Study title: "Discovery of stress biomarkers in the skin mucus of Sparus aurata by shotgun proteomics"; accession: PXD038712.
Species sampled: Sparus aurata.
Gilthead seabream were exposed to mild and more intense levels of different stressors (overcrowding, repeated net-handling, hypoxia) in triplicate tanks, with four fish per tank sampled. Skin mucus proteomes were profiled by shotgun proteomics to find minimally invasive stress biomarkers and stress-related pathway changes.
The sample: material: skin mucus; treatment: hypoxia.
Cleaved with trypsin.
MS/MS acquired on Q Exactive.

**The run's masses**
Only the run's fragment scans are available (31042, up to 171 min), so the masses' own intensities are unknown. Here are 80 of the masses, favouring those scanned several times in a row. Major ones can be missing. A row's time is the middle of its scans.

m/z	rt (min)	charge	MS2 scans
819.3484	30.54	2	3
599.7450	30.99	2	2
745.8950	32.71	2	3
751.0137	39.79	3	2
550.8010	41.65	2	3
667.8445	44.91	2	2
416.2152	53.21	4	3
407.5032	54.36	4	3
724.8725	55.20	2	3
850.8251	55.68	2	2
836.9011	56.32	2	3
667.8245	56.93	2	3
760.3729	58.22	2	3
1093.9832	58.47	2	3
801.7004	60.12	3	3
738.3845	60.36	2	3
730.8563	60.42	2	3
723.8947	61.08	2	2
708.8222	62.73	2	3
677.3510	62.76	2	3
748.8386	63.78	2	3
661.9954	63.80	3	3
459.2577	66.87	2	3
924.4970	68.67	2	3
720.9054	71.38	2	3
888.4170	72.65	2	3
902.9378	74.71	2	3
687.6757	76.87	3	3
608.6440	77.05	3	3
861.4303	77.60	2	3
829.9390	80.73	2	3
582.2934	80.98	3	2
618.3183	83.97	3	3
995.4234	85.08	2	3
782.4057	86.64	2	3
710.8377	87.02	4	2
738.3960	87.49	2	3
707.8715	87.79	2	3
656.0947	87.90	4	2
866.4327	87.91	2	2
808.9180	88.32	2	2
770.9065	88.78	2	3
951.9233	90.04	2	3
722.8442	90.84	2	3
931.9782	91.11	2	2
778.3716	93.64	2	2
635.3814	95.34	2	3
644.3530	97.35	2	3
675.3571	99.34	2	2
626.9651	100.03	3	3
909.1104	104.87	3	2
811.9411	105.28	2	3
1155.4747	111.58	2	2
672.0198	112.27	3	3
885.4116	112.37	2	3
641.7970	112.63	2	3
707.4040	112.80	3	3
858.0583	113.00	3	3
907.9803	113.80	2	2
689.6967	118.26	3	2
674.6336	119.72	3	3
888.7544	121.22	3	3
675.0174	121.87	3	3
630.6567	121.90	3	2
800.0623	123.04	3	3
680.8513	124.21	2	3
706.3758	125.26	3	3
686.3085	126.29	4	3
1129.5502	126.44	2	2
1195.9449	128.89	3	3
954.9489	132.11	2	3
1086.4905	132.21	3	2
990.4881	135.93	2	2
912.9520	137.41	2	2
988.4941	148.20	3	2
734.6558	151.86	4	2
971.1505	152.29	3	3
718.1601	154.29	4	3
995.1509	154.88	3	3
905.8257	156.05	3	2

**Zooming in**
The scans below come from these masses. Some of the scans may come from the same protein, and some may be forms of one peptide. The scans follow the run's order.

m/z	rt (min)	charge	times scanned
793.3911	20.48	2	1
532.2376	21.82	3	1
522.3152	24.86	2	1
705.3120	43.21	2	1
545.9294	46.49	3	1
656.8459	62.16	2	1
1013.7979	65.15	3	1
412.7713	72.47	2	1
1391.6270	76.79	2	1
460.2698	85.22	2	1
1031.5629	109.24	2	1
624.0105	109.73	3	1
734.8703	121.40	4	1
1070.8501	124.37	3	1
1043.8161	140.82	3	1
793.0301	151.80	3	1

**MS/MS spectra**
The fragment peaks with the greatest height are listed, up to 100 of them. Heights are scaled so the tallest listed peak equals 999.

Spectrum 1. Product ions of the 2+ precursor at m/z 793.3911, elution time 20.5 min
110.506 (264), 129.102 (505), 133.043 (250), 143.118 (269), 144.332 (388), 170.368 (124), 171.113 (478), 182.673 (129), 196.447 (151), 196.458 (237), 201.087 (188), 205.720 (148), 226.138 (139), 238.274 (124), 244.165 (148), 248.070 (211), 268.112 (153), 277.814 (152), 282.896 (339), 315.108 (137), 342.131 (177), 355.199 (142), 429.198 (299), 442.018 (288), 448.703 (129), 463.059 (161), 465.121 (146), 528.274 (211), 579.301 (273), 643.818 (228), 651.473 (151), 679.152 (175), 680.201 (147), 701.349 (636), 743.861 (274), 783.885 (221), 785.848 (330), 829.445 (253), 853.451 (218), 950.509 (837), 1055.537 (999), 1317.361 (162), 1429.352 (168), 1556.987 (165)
Interpreted peaks: y2 (244.165); y7 (701.349); y8 (829.445); y10 (1055.537); y10^2 (528.274); b2 (171.113); b4 (429.198); y1-18 (129.102); a2 (143.118); precursor-18^2 (783.885); int PEK (355.199)
Top hit: VAEETPEKPDTSGPK with an M+1 precursor
Chance of being right: 0.90

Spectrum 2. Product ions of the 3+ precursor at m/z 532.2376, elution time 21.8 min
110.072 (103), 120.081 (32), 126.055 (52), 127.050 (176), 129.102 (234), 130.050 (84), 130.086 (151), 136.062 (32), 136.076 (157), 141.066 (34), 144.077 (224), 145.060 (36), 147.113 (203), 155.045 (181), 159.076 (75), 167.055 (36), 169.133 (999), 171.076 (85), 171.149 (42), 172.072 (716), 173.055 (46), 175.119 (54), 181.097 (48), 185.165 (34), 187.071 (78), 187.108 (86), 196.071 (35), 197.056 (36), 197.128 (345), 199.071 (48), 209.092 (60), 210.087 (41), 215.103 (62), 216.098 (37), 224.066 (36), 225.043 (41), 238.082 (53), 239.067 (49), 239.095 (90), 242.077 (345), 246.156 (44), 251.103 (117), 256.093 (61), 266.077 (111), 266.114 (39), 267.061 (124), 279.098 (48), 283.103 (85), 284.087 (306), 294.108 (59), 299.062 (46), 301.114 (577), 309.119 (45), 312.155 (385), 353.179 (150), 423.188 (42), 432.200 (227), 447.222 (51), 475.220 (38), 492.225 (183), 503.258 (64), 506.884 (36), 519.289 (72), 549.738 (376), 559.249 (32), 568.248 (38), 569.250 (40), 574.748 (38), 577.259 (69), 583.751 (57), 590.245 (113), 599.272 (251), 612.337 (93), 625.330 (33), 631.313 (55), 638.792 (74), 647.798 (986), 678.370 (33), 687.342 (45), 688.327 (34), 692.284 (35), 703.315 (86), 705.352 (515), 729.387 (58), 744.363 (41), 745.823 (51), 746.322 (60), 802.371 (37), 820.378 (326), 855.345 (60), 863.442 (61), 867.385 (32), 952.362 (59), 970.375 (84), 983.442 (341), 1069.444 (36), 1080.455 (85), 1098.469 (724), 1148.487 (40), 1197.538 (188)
Interpreted peaks: y1 (147.113); y4 (519.289); y6 (705.352); y6^2 (353.179); y7 (820.378); y8 (983.442); y8^2 (492.225); y9 (1098.469); y9^2 (549.738); y10 (1197.538); y10^2 (599.272); y11^2 (647.798); y11^3 (432.200); b2 (172.072); b3 (301.114); y1-18 (129.102); y1-17 (130.086); y6-18 (687.342); y6-17 (688.327); y7-18 (802.371); y9-18 (1080.455); y11-18^2 (638.792); y12-18^2 (703.315); b2-17 (155.045); b3-18 (283.103); b3-17 (284.087); a2 (144.077); int DG-28 (145.060); int GE-28 (159.076); int PV-28 (169.133); int DG (173.055); int GE (187.071); int VD-28 (187.108); int PV (197.128); int VD (215.103); int DY-28 (251.103); int DY (279.098); int PVD (312.155); int PVDY (475.220); int PVDYD (590.245); Imm-Y (136.076)
Top hit: NGEPVDYDGERSEK
Chance of being right: 0.99

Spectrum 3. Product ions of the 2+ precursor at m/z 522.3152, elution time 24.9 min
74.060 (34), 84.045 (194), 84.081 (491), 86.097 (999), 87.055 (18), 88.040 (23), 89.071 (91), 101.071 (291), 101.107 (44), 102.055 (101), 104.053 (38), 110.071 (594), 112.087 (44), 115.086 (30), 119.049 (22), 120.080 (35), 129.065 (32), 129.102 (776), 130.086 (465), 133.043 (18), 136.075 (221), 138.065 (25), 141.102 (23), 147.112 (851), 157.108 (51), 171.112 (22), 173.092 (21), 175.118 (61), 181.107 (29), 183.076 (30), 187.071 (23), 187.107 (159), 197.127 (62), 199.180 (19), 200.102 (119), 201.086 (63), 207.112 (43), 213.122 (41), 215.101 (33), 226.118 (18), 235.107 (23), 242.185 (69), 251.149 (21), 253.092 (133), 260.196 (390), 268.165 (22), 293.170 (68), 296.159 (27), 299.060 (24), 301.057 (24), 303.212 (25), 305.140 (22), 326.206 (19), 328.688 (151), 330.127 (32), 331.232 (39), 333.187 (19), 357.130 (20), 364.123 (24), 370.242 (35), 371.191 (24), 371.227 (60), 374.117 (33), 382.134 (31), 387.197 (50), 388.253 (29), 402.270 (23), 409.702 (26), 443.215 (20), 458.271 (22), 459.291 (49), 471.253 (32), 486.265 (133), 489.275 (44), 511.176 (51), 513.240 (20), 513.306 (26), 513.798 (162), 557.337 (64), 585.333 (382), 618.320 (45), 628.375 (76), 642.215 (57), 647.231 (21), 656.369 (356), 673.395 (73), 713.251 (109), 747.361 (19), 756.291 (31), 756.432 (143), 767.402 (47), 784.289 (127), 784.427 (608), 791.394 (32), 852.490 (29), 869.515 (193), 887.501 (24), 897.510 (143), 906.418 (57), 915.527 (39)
Interpreted peaks: y1 (147.112); y2 (260.196); y3 (388.253); y4 (459.291); b3 (387.197); b4 (486.265); b5 (585.333); b5^2 (293.170); b6 (656.369); b6^2 (328.688); b7 (784.427); b8 (897.510); y1-18 (129.102); y1-17 (130.086); y2-18 (242.185); y3-18 (370.242); y3-17 (371.227); b7-17 (767.402); a4 (458.271); a5 (557.337); a6 (628.375); a7 (756.432); a8 (869.515); precursor-18^2 (513.306); precursor-17^2 (513.798); int VA (171.112); int AQ (200.102); Imm-T (74.060); Imm-E-18 (84.045); Imm-K-17 (84.081); Imm-L/I (86.097); Imm-Q (101.071); Imm-K (101.107); Imm-E (102.055); Imm-R-17 (112.087)
Top hit: RTEVVAQLK
Chance of being right: 0.99

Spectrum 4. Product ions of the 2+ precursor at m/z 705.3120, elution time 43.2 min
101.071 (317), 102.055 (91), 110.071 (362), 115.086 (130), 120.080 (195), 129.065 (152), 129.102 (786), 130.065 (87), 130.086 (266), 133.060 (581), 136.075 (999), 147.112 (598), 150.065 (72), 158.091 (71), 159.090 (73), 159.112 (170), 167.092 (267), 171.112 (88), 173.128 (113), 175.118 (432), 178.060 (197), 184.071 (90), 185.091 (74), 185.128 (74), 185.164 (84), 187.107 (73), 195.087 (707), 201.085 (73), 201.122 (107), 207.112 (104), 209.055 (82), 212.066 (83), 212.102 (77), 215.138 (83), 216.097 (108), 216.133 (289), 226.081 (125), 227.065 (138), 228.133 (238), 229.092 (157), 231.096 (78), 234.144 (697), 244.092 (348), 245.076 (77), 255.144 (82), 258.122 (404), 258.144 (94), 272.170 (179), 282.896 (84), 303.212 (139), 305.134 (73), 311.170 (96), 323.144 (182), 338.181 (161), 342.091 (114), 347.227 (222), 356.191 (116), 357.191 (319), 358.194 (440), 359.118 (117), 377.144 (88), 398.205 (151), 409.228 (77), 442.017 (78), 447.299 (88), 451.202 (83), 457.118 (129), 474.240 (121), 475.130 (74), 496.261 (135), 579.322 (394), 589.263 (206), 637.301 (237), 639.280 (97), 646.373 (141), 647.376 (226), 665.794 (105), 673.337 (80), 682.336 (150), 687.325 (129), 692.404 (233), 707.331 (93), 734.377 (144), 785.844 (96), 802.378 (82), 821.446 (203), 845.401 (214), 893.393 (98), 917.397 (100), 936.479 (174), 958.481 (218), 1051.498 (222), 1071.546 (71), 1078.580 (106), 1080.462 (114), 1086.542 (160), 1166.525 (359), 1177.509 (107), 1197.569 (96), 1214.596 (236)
Interpreted peaks: y1 (147.112); y2 (303.212); y4 (579.322); y5 (692.404); y6 (821.446); y7 (936.479); y8 (1051.498); y9 (1166.525); b2 (244.092); b3 (359.118); y1-18 (129.102); y1-17 (130.086); y10-17^2 (639.280); b2-18 (226.081); b2-17 (227.065); b3-17 (342.091); b4-17 (457.118); a2 (216.097); int DDDE (475.130); Imm-Q (101.071); Imm-E (102.055); Imm-F (120.080)
Top hit: DQDDDEIFERK
Chance of being right: 0.99

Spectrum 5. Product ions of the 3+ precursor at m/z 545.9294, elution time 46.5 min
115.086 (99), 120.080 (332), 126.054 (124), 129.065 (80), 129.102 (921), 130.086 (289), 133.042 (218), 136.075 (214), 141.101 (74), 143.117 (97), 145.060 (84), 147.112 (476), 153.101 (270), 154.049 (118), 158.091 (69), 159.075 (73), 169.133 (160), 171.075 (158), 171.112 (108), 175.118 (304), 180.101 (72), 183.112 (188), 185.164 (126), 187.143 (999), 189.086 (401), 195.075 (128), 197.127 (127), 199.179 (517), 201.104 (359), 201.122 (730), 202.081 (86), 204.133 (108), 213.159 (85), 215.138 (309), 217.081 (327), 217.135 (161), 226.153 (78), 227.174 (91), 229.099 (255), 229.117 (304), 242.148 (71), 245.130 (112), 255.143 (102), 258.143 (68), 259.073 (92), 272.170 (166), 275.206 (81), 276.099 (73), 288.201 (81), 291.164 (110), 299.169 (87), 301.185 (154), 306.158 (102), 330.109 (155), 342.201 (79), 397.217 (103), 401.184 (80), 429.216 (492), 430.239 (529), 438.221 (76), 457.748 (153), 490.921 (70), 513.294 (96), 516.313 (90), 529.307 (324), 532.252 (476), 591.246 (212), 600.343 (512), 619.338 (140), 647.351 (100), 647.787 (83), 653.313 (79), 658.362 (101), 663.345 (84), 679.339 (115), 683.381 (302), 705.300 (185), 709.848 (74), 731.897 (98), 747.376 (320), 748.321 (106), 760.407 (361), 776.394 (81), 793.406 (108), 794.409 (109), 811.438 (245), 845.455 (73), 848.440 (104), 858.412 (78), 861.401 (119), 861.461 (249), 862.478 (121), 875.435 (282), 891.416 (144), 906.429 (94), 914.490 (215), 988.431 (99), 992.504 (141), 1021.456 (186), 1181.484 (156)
Interpreted peaks: y1 (147.112); y2 (275.206); y5 (663.345); y7 (906.429); y8 (1021.456); y9 (1181.484); y9^2 (591.246); y10^2 (647.787); y11^2 (705.300); b2 (227.174); b3 (342.201); y1-18 (129.102); y1-17 (130.086); a2 (199.179); Imm-C(cam) (133.042)
Top hit: IIDLC[Carbamidomethyl]DNEEQMKK
Chance of being right: 0.90
Apparently also in the isolation window: TLQM[Oxidation]AVSAPR [z=2] - y1 (175.118); b2 (215.138); y2 (272.170); y4 (430.239); y5 (529.307); y6 (600.343); y7 (747.376); y8 (875.435)

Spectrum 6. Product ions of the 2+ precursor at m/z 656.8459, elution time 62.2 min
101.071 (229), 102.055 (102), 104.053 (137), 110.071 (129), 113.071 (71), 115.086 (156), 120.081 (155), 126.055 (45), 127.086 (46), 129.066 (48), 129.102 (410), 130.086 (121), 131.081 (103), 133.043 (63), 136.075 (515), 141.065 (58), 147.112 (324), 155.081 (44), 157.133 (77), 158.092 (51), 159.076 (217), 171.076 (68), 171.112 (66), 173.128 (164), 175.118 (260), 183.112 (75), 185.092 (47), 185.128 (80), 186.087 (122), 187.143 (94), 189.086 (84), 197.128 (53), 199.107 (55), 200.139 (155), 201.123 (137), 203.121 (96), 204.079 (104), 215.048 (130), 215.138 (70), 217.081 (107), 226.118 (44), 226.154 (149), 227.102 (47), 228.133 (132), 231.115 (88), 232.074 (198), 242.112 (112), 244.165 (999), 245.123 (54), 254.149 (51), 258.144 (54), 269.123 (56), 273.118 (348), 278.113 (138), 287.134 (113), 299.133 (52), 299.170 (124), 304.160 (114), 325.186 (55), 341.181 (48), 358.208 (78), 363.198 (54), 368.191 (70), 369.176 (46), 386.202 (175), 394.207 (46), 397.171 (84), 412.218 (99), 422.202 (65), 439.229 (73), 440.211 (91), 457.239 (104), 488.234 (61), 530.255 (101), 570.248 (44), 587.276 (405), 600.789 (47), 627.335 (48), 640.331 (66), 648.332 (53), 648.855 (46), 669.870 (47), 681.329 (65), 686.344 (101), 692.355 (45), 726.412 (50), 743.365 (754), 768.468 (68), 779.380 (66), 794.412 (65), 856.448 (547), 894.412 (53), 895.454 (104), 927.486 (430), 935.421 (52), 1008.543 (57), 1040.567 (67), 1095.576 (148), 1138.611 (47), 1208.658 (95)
Interpreted peaks: y1 (175.118); y2 (304.160); y4 (530.255); y5 (587.276); y6 (686.344); y7 (743.365); y8 (856.448); y9 (927.486); y10 (1040.567); b2 (159.076); b3 (273.118); b4 (386.202); b5 (457.239); b8 (726.412); y1-17 (158.092); y2-17 (287.134); y5-17 (570.248); b2-18 (141.065); b4-18 (368.191); b4-17 (369.176); b5-18 (439.229); b5-17 (440.211); a2 (131.081); a3 (245.123); a4 (358.208); precursor-17^2 (648.332); int VGP (254.149); int ANL (299.170); Imm-E (102.055)
Top hit: SANLALGVGPEER
Chance of being right: 0.99

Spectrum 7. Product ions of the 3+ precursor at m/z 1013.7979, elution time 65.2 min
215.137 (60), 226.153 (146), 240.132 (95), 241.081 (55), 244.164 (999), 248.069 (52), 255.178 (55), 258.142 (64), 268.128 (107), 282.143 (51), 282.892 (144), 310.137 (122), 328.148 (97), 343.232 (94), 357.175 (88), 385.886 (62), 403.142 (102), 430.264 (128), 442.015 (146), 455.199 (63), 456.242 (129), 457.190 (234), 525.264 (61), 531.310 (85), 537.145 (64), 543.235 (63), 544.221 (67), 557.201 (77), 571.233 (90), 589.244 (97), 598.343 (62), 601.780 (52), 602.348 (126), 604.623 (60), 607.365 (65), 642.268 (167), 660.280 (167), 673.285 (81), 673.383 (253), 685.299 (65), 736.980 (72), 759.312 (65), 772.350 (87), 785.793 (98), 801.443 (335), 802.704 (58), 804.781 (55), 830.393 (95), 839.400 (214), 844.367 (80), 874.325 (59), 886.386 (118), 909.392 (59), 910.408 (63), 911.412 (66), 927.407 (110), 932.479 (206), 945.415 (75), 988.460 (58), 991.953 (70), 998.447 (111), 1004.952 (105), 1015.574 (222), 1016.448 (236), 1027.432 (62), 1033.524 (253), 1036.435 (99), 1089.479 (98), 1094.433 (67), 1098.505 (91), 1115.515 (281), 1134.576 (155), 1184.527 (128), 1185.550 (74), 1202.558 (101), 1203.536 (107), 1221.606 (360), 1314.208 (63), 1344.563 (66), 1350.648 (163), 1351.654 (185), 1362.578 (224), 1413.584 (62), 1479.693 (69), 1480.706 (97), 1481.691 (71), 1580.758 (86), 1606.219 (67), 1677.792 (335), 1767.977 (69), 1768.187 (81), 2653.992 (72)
Interpreted peaks: y2 (244.164); y3 (343.232); y4 (430.264); y5 (531.310); y6 (602.348); y7 (673.383); y8 (801.443); y9 (932.479); y10 (1033.524); y11 (1134.576); y12 (1221.606); y13 (1350.648); y14 (1479.693); y16 (1677.792); y16^2 (839.400); y21^2 (1098.505); b2 (258.142); b5 (589.244); b6 (660.280); b8 (844.367); b9 (945.415); b10 (1016.448); b11 (1115.515); b12 (1202.558); b12^2 (601.780); b13 (1362.578); y2-18 (226.153); y16-18^2 (830.393); y17-18^2 (910.408); b2-18 (240.132); b3-17 (328.148); b4-17 (457.190); b5-18 (571.233); b6-18 (642.268); b9-18 (927.407); b12-18 (1184.527); b13-18 (1344.563); b13-17^2 (673.285); a10 (988.460); int SC[Carbamidomethyl] (248.069); int APST (357.175); int SEDA (403.142); int PSTAV (456.242); int PTEES (544.221); y13 13C (1351.654); y14 13C (1480.706)
Top hit: EKSEDAPSTAVSC[Carbamidomethyl]PTEESTTMQAATSVPK
Chance of being right: 0.99

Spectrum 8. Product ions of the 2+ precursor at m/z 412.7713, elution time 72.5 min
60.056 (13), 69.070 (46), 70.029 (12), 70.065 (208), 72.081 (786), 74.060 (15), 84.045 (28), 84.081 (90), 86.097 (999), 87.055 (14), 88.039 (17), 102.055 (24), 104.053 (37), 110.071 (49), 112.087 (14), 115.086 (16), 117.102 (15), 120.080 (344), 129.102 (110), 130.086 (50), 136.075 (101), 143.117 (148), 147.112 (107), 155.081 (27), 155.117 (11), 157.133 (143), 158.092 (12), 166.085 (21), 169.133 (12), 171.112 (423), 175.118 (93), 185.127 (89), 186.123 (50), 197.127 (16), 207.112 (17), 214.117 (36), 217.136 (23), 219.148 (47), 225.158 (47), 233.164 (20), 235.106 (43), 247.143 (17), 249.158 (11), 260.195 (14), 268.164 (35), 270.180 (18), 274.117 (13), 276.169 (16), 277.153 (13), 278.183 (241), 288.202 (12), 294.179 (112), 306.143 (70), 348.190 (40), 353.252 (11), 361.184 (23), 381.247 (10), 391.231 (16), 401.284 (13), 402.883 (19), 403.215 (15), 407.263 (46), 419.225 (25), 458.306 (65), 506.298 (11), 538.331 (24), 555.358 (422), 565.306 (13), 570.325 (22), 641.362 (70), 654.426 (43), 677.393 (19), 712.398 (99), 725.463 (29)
Interpreted peaks: y1 (175.118); y2 (288.202); y3 (401.284); y4 (458.306); y5 (555.358); y5^2 (278.183); y6 (654.426); y7 (725.463); b2 (171.112); b3 (270.180); y1-17 (158.092); y5-17 (538.331); a2 (143.117); int PG (155.081); int VP-28 (169.133); int VP (197.127); int AVP (268.164); int PGLL (381.247); Imm-P (70.065); Imm-V (72.081); Imm-L/I (86.097); Imm-R-17 (112.087)
Top hit: VAVPGLLR
Chance of being right: 0.99
Apparently also in the isolation window: IAAYLFK [z=2] - y1 (147.112); b2 (185.127); y2 (294.179); y3 (407.263); b4 (419.225); y4 (570.325); y5 (641.362); y6 (712.398)

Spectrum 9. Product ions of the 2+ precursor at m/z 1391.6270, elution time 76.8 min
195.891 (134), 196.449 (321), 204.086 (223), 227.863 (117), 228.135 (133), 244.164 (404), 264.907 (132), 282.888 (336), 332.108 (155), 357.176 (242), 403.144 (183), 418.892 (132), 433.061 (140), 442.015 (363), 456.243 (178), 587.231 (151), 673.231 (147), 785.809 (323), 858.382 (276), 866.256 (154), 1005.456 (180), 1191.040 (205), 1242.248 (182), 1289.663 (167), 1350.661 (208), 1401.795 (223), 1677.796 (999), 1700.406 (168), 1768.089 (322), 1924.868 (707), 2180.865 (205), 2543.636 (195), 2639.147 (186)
Relative to scan 7, the neutral mass is about 257.13 Da lighter. Shared peaks include scan 7's y2, y13 and y16. Shifted by that mass: that scan's b5 to 332.108 (b3 here), b6 to 403.144 (b4 here), b8 to 587.231 (b6 here), b11 to 858.382 (b9 here).
Interpreted peaks: y2 (244.164); y13 (1350.661); y16 (1677.796); y18 (1924.868); b3 (332.108); b4 (403.144); b6 (587.231); b9 (858.382); b21 (2180.865); int APST (357.176); int PSTAV (456.243)
Top hit: SEDAPSTAVSC[Carbamidomethyl]PTEESTTMQAATSVPK
Chance of being right: 0.90

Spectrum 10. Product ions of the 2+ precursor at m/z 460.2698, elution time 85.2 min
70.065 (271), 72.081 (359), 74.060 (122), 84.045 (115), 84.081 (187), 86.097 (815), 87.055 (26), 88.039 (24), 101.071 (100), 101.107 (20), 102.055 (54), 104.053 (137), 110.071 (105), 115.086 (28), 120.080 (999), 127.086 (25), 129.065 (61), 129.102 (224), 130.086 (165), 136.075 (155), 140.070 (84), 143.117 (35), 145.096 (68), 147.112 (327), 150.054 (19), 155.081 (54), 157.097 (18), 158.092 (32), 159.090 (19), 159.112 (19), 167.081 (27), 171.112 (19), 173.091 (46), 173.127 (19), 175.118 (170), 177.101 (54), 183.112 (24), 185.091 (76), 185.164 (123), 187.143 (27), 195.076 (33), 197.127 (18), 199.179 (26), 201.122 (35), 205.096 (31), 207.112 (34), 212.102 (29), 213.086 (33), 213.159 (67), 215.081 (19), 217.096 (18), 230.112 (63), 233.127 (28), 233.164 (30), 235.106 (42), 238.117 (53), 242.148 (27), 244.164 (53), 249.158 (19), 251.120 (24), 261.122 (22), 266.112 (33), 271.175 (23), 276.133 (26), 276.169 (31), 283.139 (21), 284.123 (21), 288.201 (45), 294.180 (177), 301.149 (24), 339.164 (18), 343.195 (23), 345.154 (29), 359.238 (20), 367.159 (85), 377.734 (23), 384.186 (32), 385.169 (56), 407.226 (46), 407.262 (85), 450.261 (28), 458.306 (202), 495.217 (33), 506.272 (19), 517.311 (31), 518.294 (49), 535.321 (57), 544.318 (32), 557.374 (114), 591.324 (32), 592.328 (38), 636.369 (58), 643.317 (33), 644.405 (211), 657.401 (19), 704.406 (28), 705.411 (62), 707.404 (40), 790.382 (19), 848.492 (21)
Interpreted peaks: y1 (175.118); y2 (288.201); y4 (458.306); y5 (557.374); y6 (644.405); y8 (848.492); b2 (129.065); b3 (276.133); y1-17 (158.092); y2-17 (271.175); b4-18 (345.154); a2 (101.071); int VG-28 (129.102); int GL-28 (143.117); int VG (157.097); int GL (171.112); int GF-28 (177.101); int GF (205.096); int FS-28 (207.112); int FS-18 (217.096); int FS (235.106); Imm-V (72.081); Imm-L/I (86.097); Imm-F (120.080)
Top hit: AGFSVGLIR
Chance of being right: 0.99

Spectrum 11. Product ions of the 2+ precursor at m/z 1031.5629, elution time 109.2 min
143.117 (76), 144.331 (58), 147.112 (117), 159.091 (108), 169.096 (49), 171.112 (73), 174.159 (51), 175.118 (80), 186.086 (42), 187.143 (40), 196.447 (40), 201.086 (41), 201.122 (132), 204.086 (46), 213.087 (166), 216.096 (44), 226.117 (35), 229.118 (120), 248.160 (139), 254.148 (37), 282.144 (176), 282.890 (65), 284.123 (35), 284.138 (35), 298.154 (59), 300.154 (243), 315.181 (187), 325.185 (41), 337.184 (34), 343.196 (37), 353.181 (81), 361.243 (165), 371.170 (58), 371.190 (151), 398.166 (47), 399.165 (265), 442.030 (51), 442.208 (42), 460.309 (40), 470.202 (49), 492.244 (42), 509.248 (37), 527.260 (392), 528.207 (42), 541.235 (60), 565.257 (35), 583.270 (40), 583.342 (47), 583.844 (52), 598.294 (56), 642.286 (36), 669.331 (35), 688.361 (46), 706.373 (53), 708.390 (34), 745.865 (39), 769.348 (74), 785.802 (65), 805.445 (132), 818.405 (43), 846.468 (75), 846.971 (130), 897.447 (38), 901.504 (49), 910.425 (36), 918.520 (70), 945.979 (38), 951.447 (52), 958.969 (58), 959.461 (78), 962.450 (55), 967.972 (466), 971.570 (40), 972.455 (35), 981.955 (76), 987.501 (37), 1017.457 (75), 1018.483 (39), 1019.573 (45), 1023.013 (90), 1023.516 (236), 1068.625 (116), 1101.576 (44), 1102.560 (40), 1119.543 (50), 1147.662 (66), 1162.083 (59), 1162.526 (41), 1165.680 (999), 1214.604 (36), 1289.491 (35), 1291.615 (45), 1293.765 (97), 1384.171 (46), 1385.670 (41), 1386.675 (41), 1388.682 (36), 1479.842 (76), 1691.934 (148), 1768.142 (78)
Interpreted peaks: y1 (147.112); y2 (248.160); y3 (361.243); y4 (460.309); y9 (971.570); y10 (1068.625); y11 (1165.680); y11^2 (583.342); y12 (1293.765); y13 (1479.842); y15 (1691.934); y15^2 (846.468); b2 (229.118); b3 (300.154); b4 (371.190); b6 (583.270); b7 (769.348); b8 (897.447); b13 (1388.682); y11-18 (1147.662); b3-18 (282.144); b4-18 (353.181); b6-18 (565.257); a2 (201.122); a4 (343.196); int APD (284.123); int PDW (399.165); int APDW (470.202); int PPPEA (492.244); int PDWK (527.260); Imm-W (159.091); y11^2 13C (583.844); y15^2 13C (846.971)
Top hit: EVAAPDWKPPPEATLVLTK
Chance of being right: 0.99

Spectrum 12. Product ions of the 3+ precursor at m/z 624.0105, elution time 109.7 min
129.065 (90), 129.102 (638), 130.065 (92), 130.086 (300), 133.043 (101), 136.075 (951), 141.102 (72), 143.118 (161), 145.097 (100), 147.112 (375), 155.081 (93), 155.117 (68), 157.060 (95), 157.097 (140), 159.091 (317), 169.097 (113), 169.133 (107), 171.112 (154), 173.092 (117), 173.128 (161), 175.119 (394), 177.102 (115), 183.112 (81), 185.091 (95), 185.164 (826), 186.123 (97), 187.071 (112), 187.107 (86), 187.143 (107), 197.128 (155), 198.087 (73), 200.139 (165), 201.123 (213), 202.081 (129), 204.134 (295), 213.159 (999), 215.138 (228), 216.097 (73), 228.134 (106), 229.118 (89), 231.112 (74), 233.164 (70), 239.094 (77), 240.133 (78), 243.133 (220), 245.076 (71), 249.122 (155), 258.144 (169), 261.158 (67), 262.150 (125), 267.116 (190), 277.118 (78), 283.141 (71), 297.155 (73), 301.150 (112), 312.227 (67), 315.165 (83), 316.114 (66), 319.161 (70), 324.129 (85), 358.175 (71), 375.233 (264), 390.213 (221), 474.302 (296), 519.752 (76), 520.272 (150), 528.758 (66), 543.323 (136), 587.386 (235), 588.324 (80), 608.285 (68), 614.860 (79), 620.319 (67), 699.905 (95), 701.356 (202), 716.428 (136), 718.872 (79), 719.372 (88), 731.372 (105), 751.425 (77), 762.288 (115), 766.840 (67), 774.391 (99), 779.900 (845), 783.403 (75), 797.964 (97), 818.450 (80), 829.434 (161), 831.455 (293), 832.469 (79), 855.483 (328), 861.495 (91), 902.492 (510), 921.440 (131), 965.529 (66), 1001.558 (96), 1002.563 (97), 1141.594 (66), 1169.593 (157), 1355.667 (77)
Interpreted peaks: y1 (147.112); y2 (204.134); y3 (390.213); y13^2 (731.372); y14^2 (779.900); y14^3 (520.272); y15^2 (829.434); b2 (213.159); b3 (312.227); y1-18 (129.102); y1-17 (130.086); y2-18 (186.123); y2-17 (187.107); a2 (185.164); int LNS-18 (297.155); int LNS (315.165); Imm-W (159.091)
Top hit: VLVPSTDRNALNSLWGK
Chance of being right: 0.90

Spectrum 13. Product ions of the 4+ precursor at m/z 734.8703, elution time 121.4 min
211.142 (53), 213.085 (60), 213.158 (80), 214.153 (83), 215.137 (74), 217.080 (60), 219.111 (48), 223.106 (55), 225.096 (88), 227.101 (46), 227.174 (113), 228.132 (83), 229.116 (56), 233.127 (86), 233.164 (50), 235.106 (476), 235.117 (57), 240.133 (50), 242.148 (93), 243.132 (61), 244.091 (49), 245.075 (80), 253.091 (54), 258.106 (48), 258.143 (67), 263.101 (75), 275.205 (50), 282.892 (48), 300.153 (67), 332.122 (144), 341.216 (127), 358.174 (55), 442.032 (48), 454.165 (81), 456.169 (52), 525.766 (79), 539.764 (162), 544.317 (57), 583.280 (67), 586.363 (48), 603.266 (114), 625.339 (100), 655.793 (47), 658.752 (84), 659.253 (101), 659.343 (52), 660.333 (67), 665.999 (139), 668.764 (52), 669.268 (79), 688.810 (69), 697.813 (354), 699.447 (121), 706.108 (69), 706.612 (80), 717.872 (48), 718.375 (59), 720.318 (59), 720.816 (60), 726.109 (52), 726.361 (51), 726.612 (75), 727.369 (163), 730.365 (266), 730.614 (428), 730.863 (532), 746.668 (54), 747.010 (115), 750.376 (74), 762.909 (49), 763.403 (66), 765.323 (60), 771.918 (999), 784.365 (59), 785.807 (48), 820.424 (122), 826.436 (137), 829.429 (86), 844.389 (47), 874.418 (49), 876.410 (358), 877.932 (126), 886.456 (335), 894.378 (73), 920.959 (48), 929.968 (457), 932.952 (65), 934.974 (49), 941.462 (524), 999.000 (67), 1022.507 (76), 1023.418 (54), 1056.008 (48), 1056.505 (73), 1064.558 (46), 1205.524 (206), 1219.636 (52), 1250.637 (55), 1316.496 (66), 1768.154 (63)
Interpreted peaks: none
Top hit: unknown

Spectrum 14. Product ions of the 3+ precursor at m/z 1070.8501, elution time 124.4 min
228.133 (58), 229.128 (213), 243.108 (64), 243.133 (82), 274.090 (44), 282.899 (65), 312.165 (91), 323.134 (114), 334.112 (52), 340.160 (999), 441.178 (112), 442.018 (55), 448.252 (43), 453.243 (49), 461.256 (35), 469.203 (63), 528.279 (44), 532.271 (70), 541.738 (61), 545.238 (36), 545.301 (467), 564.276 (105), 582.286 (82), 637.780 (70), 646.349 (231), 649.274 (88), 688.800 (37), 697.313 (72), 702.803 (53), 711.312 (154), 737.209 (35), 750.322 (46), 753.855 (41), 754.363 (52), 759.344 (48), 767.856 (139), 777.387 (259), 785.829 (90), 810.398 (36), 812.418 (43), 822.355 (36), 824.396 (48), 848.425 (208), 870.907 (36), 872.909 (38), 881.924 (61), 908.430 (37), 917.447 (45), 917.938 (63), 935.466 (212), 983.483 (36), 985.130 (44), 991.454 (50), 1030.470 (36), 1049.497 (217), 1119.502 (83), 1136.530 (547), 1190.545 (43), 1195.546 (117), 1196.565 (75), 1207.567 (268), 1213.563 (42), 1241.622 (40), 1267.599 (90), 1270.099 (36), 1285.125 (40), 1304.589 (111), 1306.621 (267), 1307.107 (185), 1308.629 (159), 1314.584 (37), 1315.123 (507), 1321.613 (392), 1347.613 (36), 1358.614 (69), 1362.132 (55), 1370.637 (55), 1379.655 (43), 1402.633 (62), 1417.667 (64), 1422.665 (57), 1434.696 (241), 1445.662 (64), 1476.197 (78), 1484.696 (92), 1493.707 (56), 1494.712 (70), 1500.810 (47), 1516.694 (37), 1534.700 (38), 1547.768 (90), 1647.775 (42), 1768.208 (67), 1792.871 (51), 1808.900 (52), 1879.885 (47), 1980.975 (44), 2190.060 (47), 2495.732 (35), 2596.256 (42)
Interpreted peaks: y4 (448.252); y5 (545.301); y6 (646.349); y7 (777.387); y8 (848.425); y9 (935.466); y10 (1049.497); y11 (1136.530); y12 (1207.567); y13 (1321.613); y14 (1434.696); y15 (1547.768); y17 (1808.900); y19 (1980.975); y25^2 (1315.123); y28^2 (1484.696); b2 (243.133); b5 (582.286); b13 (1402.633); b14 (1516.694); b27^2 (1417.667); y5-17 (528.279); y9-18 (917.447); y11-17 (1119.502); y12-17 (1190.545); y13-17 (1304.589); y25-17^2 (1306.621); y26-17^2 (1370.637); y28-17^2 (1476.197); b5-18 (564.276); b12-17 (1314.584); b14-17^2 (750.322); int LN (228.133); int NQ (243.108); int PNQ (340.160); int PPMD (441.178); int IPNQ (453.243); int PPMDAH (649.274)
Top hit: EIPNQPPMDAHTANFLLNASNSAMTPATTR
Chance of being right: 0.99

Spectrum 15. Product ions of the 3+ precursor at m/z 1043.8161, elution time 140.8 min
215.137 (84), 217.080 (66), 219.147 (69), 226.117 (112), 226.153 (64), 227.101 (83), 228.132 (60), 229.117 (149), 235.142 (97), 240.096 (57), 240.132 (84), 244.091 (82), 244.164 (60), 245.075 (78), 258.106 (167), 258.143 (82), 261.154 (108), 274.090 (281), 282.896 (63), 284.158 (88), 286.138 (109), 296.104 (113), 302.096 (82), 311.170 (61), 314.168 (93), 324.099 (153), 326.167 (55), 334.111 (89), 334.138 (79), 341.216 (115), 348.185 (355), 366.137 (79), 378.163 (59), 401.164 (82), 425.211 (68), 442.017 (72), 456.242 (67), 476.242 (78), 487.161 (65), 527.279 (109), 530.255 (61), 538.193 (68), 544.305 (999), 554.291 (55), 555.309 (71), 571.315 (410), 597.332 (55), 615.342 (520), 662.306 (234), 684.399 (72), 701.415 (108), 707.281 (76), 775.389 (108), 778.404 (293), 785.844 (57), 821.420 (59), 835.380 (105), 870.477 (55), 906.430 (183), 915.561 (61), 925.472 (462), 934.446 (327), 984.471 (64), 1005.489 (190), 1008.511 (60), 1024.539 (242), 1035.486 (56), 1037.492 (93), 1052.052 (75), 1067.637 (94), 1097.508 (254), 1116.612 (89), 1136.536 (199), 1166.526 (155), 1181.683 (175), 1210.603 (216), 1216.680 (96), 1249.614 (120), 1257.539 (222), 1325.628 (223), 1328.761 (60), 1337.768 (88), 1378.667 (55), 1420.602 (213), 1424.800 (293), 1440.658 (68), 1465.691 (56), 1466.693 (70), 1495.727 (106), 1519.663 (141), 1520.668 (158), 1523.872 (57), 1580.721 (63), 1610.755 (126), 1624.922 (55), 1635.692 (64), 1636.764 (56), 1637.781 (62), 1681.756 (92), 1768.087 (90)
Interpreted peaks: y2 (261.154); y3 (348.185); y5 (544.305); y6 (615.342); y7 (778.404); y8 (925.472); y9 (1024.539); y11 (1210.603); y12 (1325.628); y14 (1495.727); y15 (1610.755); b2 (226.153); b4 (456.242); b7 (835.380); b8 (934.446); b9 (1097.508); b10 (1257.539); b11 (1420.602); b12 (1519.663); y5-17 (527.279); y6-18 (597.332); int LD (229.117); int PVS (284.158); int DGL (286.138); int YC[Carbamidomethyl]-28 (296.104); int DGE (302.096); int YC[Carbamidomethyl] (324.099); int YDV (378.163); int DGLD (401.164); int YC[Carbamidomethyl]Y (487.161); int DVYC[Carbamidomethyl] (538.193); int PTETYD (707.281); b12 13C (1520.668)
Top hit: KPTETYDVYC[Carbamidomethyl]YVDGLDGEVFYAPVSNK
Chance of being right: 0.99

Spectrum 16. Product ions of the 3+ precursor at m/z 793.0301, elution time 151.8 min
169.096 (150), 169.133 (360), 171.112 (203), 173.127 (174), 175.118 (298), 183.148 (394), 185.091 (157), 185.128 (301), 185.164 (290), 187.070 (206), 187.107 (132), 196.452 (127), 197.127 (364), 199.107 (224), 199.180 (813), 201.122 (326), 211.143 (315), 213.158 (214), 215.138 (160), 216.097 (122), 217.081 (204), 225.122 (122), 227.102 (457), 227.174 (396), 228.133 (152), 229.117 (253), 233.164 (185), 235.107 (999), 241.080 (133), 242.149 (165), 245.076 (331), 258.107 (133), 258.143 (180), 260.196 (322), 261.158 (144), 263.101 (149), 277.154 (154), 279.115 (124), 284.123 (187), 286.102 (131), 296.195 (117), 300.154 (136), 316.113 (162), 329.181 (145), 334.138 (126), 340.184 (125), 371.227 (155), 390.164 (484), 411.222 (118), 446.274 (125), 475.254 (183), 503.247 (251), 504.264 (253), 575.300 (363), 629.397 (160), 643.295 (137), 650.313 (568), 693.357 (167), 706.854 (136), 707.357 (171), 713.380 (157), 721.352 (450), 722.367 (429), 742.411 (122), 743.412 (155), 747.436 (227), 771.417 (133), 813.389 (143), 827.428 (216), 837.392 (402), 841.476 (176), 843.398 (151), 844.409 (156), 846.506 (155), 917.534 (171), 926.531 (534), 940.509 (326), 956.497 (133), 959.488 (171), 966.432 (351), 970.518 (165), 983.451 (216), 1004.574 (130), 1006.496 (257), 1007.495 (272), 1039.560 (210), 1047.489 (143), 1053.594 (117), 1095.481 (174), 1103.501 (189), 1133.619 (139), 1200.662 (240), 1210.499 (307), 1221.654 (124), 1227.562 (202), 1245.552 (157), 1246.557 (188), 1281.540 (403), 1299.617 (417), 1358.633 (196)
Interpreted peaks: y2 (260.196); y4 (504.264); y5 (575.300); y6 (722.367); y7 (837.392); y8 (966.432); y9 (1095.481); y10 (1210.499); y11 (1281.540); b2 (263.101); b8 (983.451); y3-18 (371.227); a2 (235.107)
Top hit: DFPEYIFAIADEEDFADELK
Chance of being right: 0.99

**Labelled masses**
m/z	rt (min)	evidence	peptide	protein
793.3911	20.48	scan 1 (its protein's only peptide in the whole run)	VAEETPEKPDTSGPK with an M+1 precursor	SBF1 (rests on one peptide)
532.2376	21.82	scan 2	NGEPVDYDGERSEK	PDIA4
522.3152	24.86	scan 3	RTEVVAQLK	eif3ea
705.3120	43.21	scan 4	DQDDDEIFERK	EIF4G1
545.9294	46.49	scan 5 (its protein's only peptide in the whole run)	IIDLC[Carbamidomethyl]DNEEQMKK	Ubiquitin-like domain-containing protein (A0A671V2H7) (rests on one peptide)
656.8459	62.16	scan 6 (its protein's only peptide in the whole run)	SANLALGVGPEER	GKAP1 (rests on one peptide)
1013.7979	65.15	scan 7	EKSEDAPSTAVSC[Carbamidomethyl]PTEESTTMQAATSVPK	EIF4G1
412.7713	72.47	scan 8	VAVPGLLR	si:ch73-54f23.2
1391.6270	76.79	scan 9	SEDAPSTAVSC[Carbamidomethyl]PTEESTTMQAATSVPK	EIF4G1
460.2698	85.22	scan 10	AGFSVGLIR	si:ch73-54f23.2
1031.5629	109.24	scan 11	EVAAPDWKPPPEATLVLTK	PDIA4
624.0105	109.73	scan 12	VLVPSTDRNALNSLWGK	eif3ea
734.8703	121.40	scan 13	unknown	-
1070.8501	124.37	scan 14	EIPNQPPMDAHTANFLLNASNSAMTPATTR	ACLY
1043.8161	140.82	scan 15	KPTETYDVYC[Carbamidomethyl]YVDGLDGEVFYAPVSNK	Versican core protein (A0A671YAQ8)
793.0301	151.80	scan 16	DFPEYIFAIADEEDFADELK	PDIA4

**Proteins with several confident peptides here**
- Scans 2, 11 and 16: 3 peptides of Protein disulfide-isomerase A4 (PDIA4, A0A671WKI0). These scans cover residues 140-153, 161-179 and 439-458 of its 640 residues.
- Scans 3 and 12: 2 peptides of Eukaryotic translation initiation factor 3 subunit E (eif3ea, A0A671WFM6). These scans cover residues 75-83 and 157-173 of its 445 residues.
- Scans 4, 7 and 9: 3 peptides of Eukaryotic translation initiation factor 4 gamma, 1a (EIF4G1, A0A671UT41). These scans cover residues 622-650 and 982-992 of its 1791 residues.
- Scans 8 and 10: 2 peptides of INO80 complex subunit E (si:ch73-54f23.2, A0A671YJC8). These scans cover residues 108-115 and 194-202 of its 508 residues.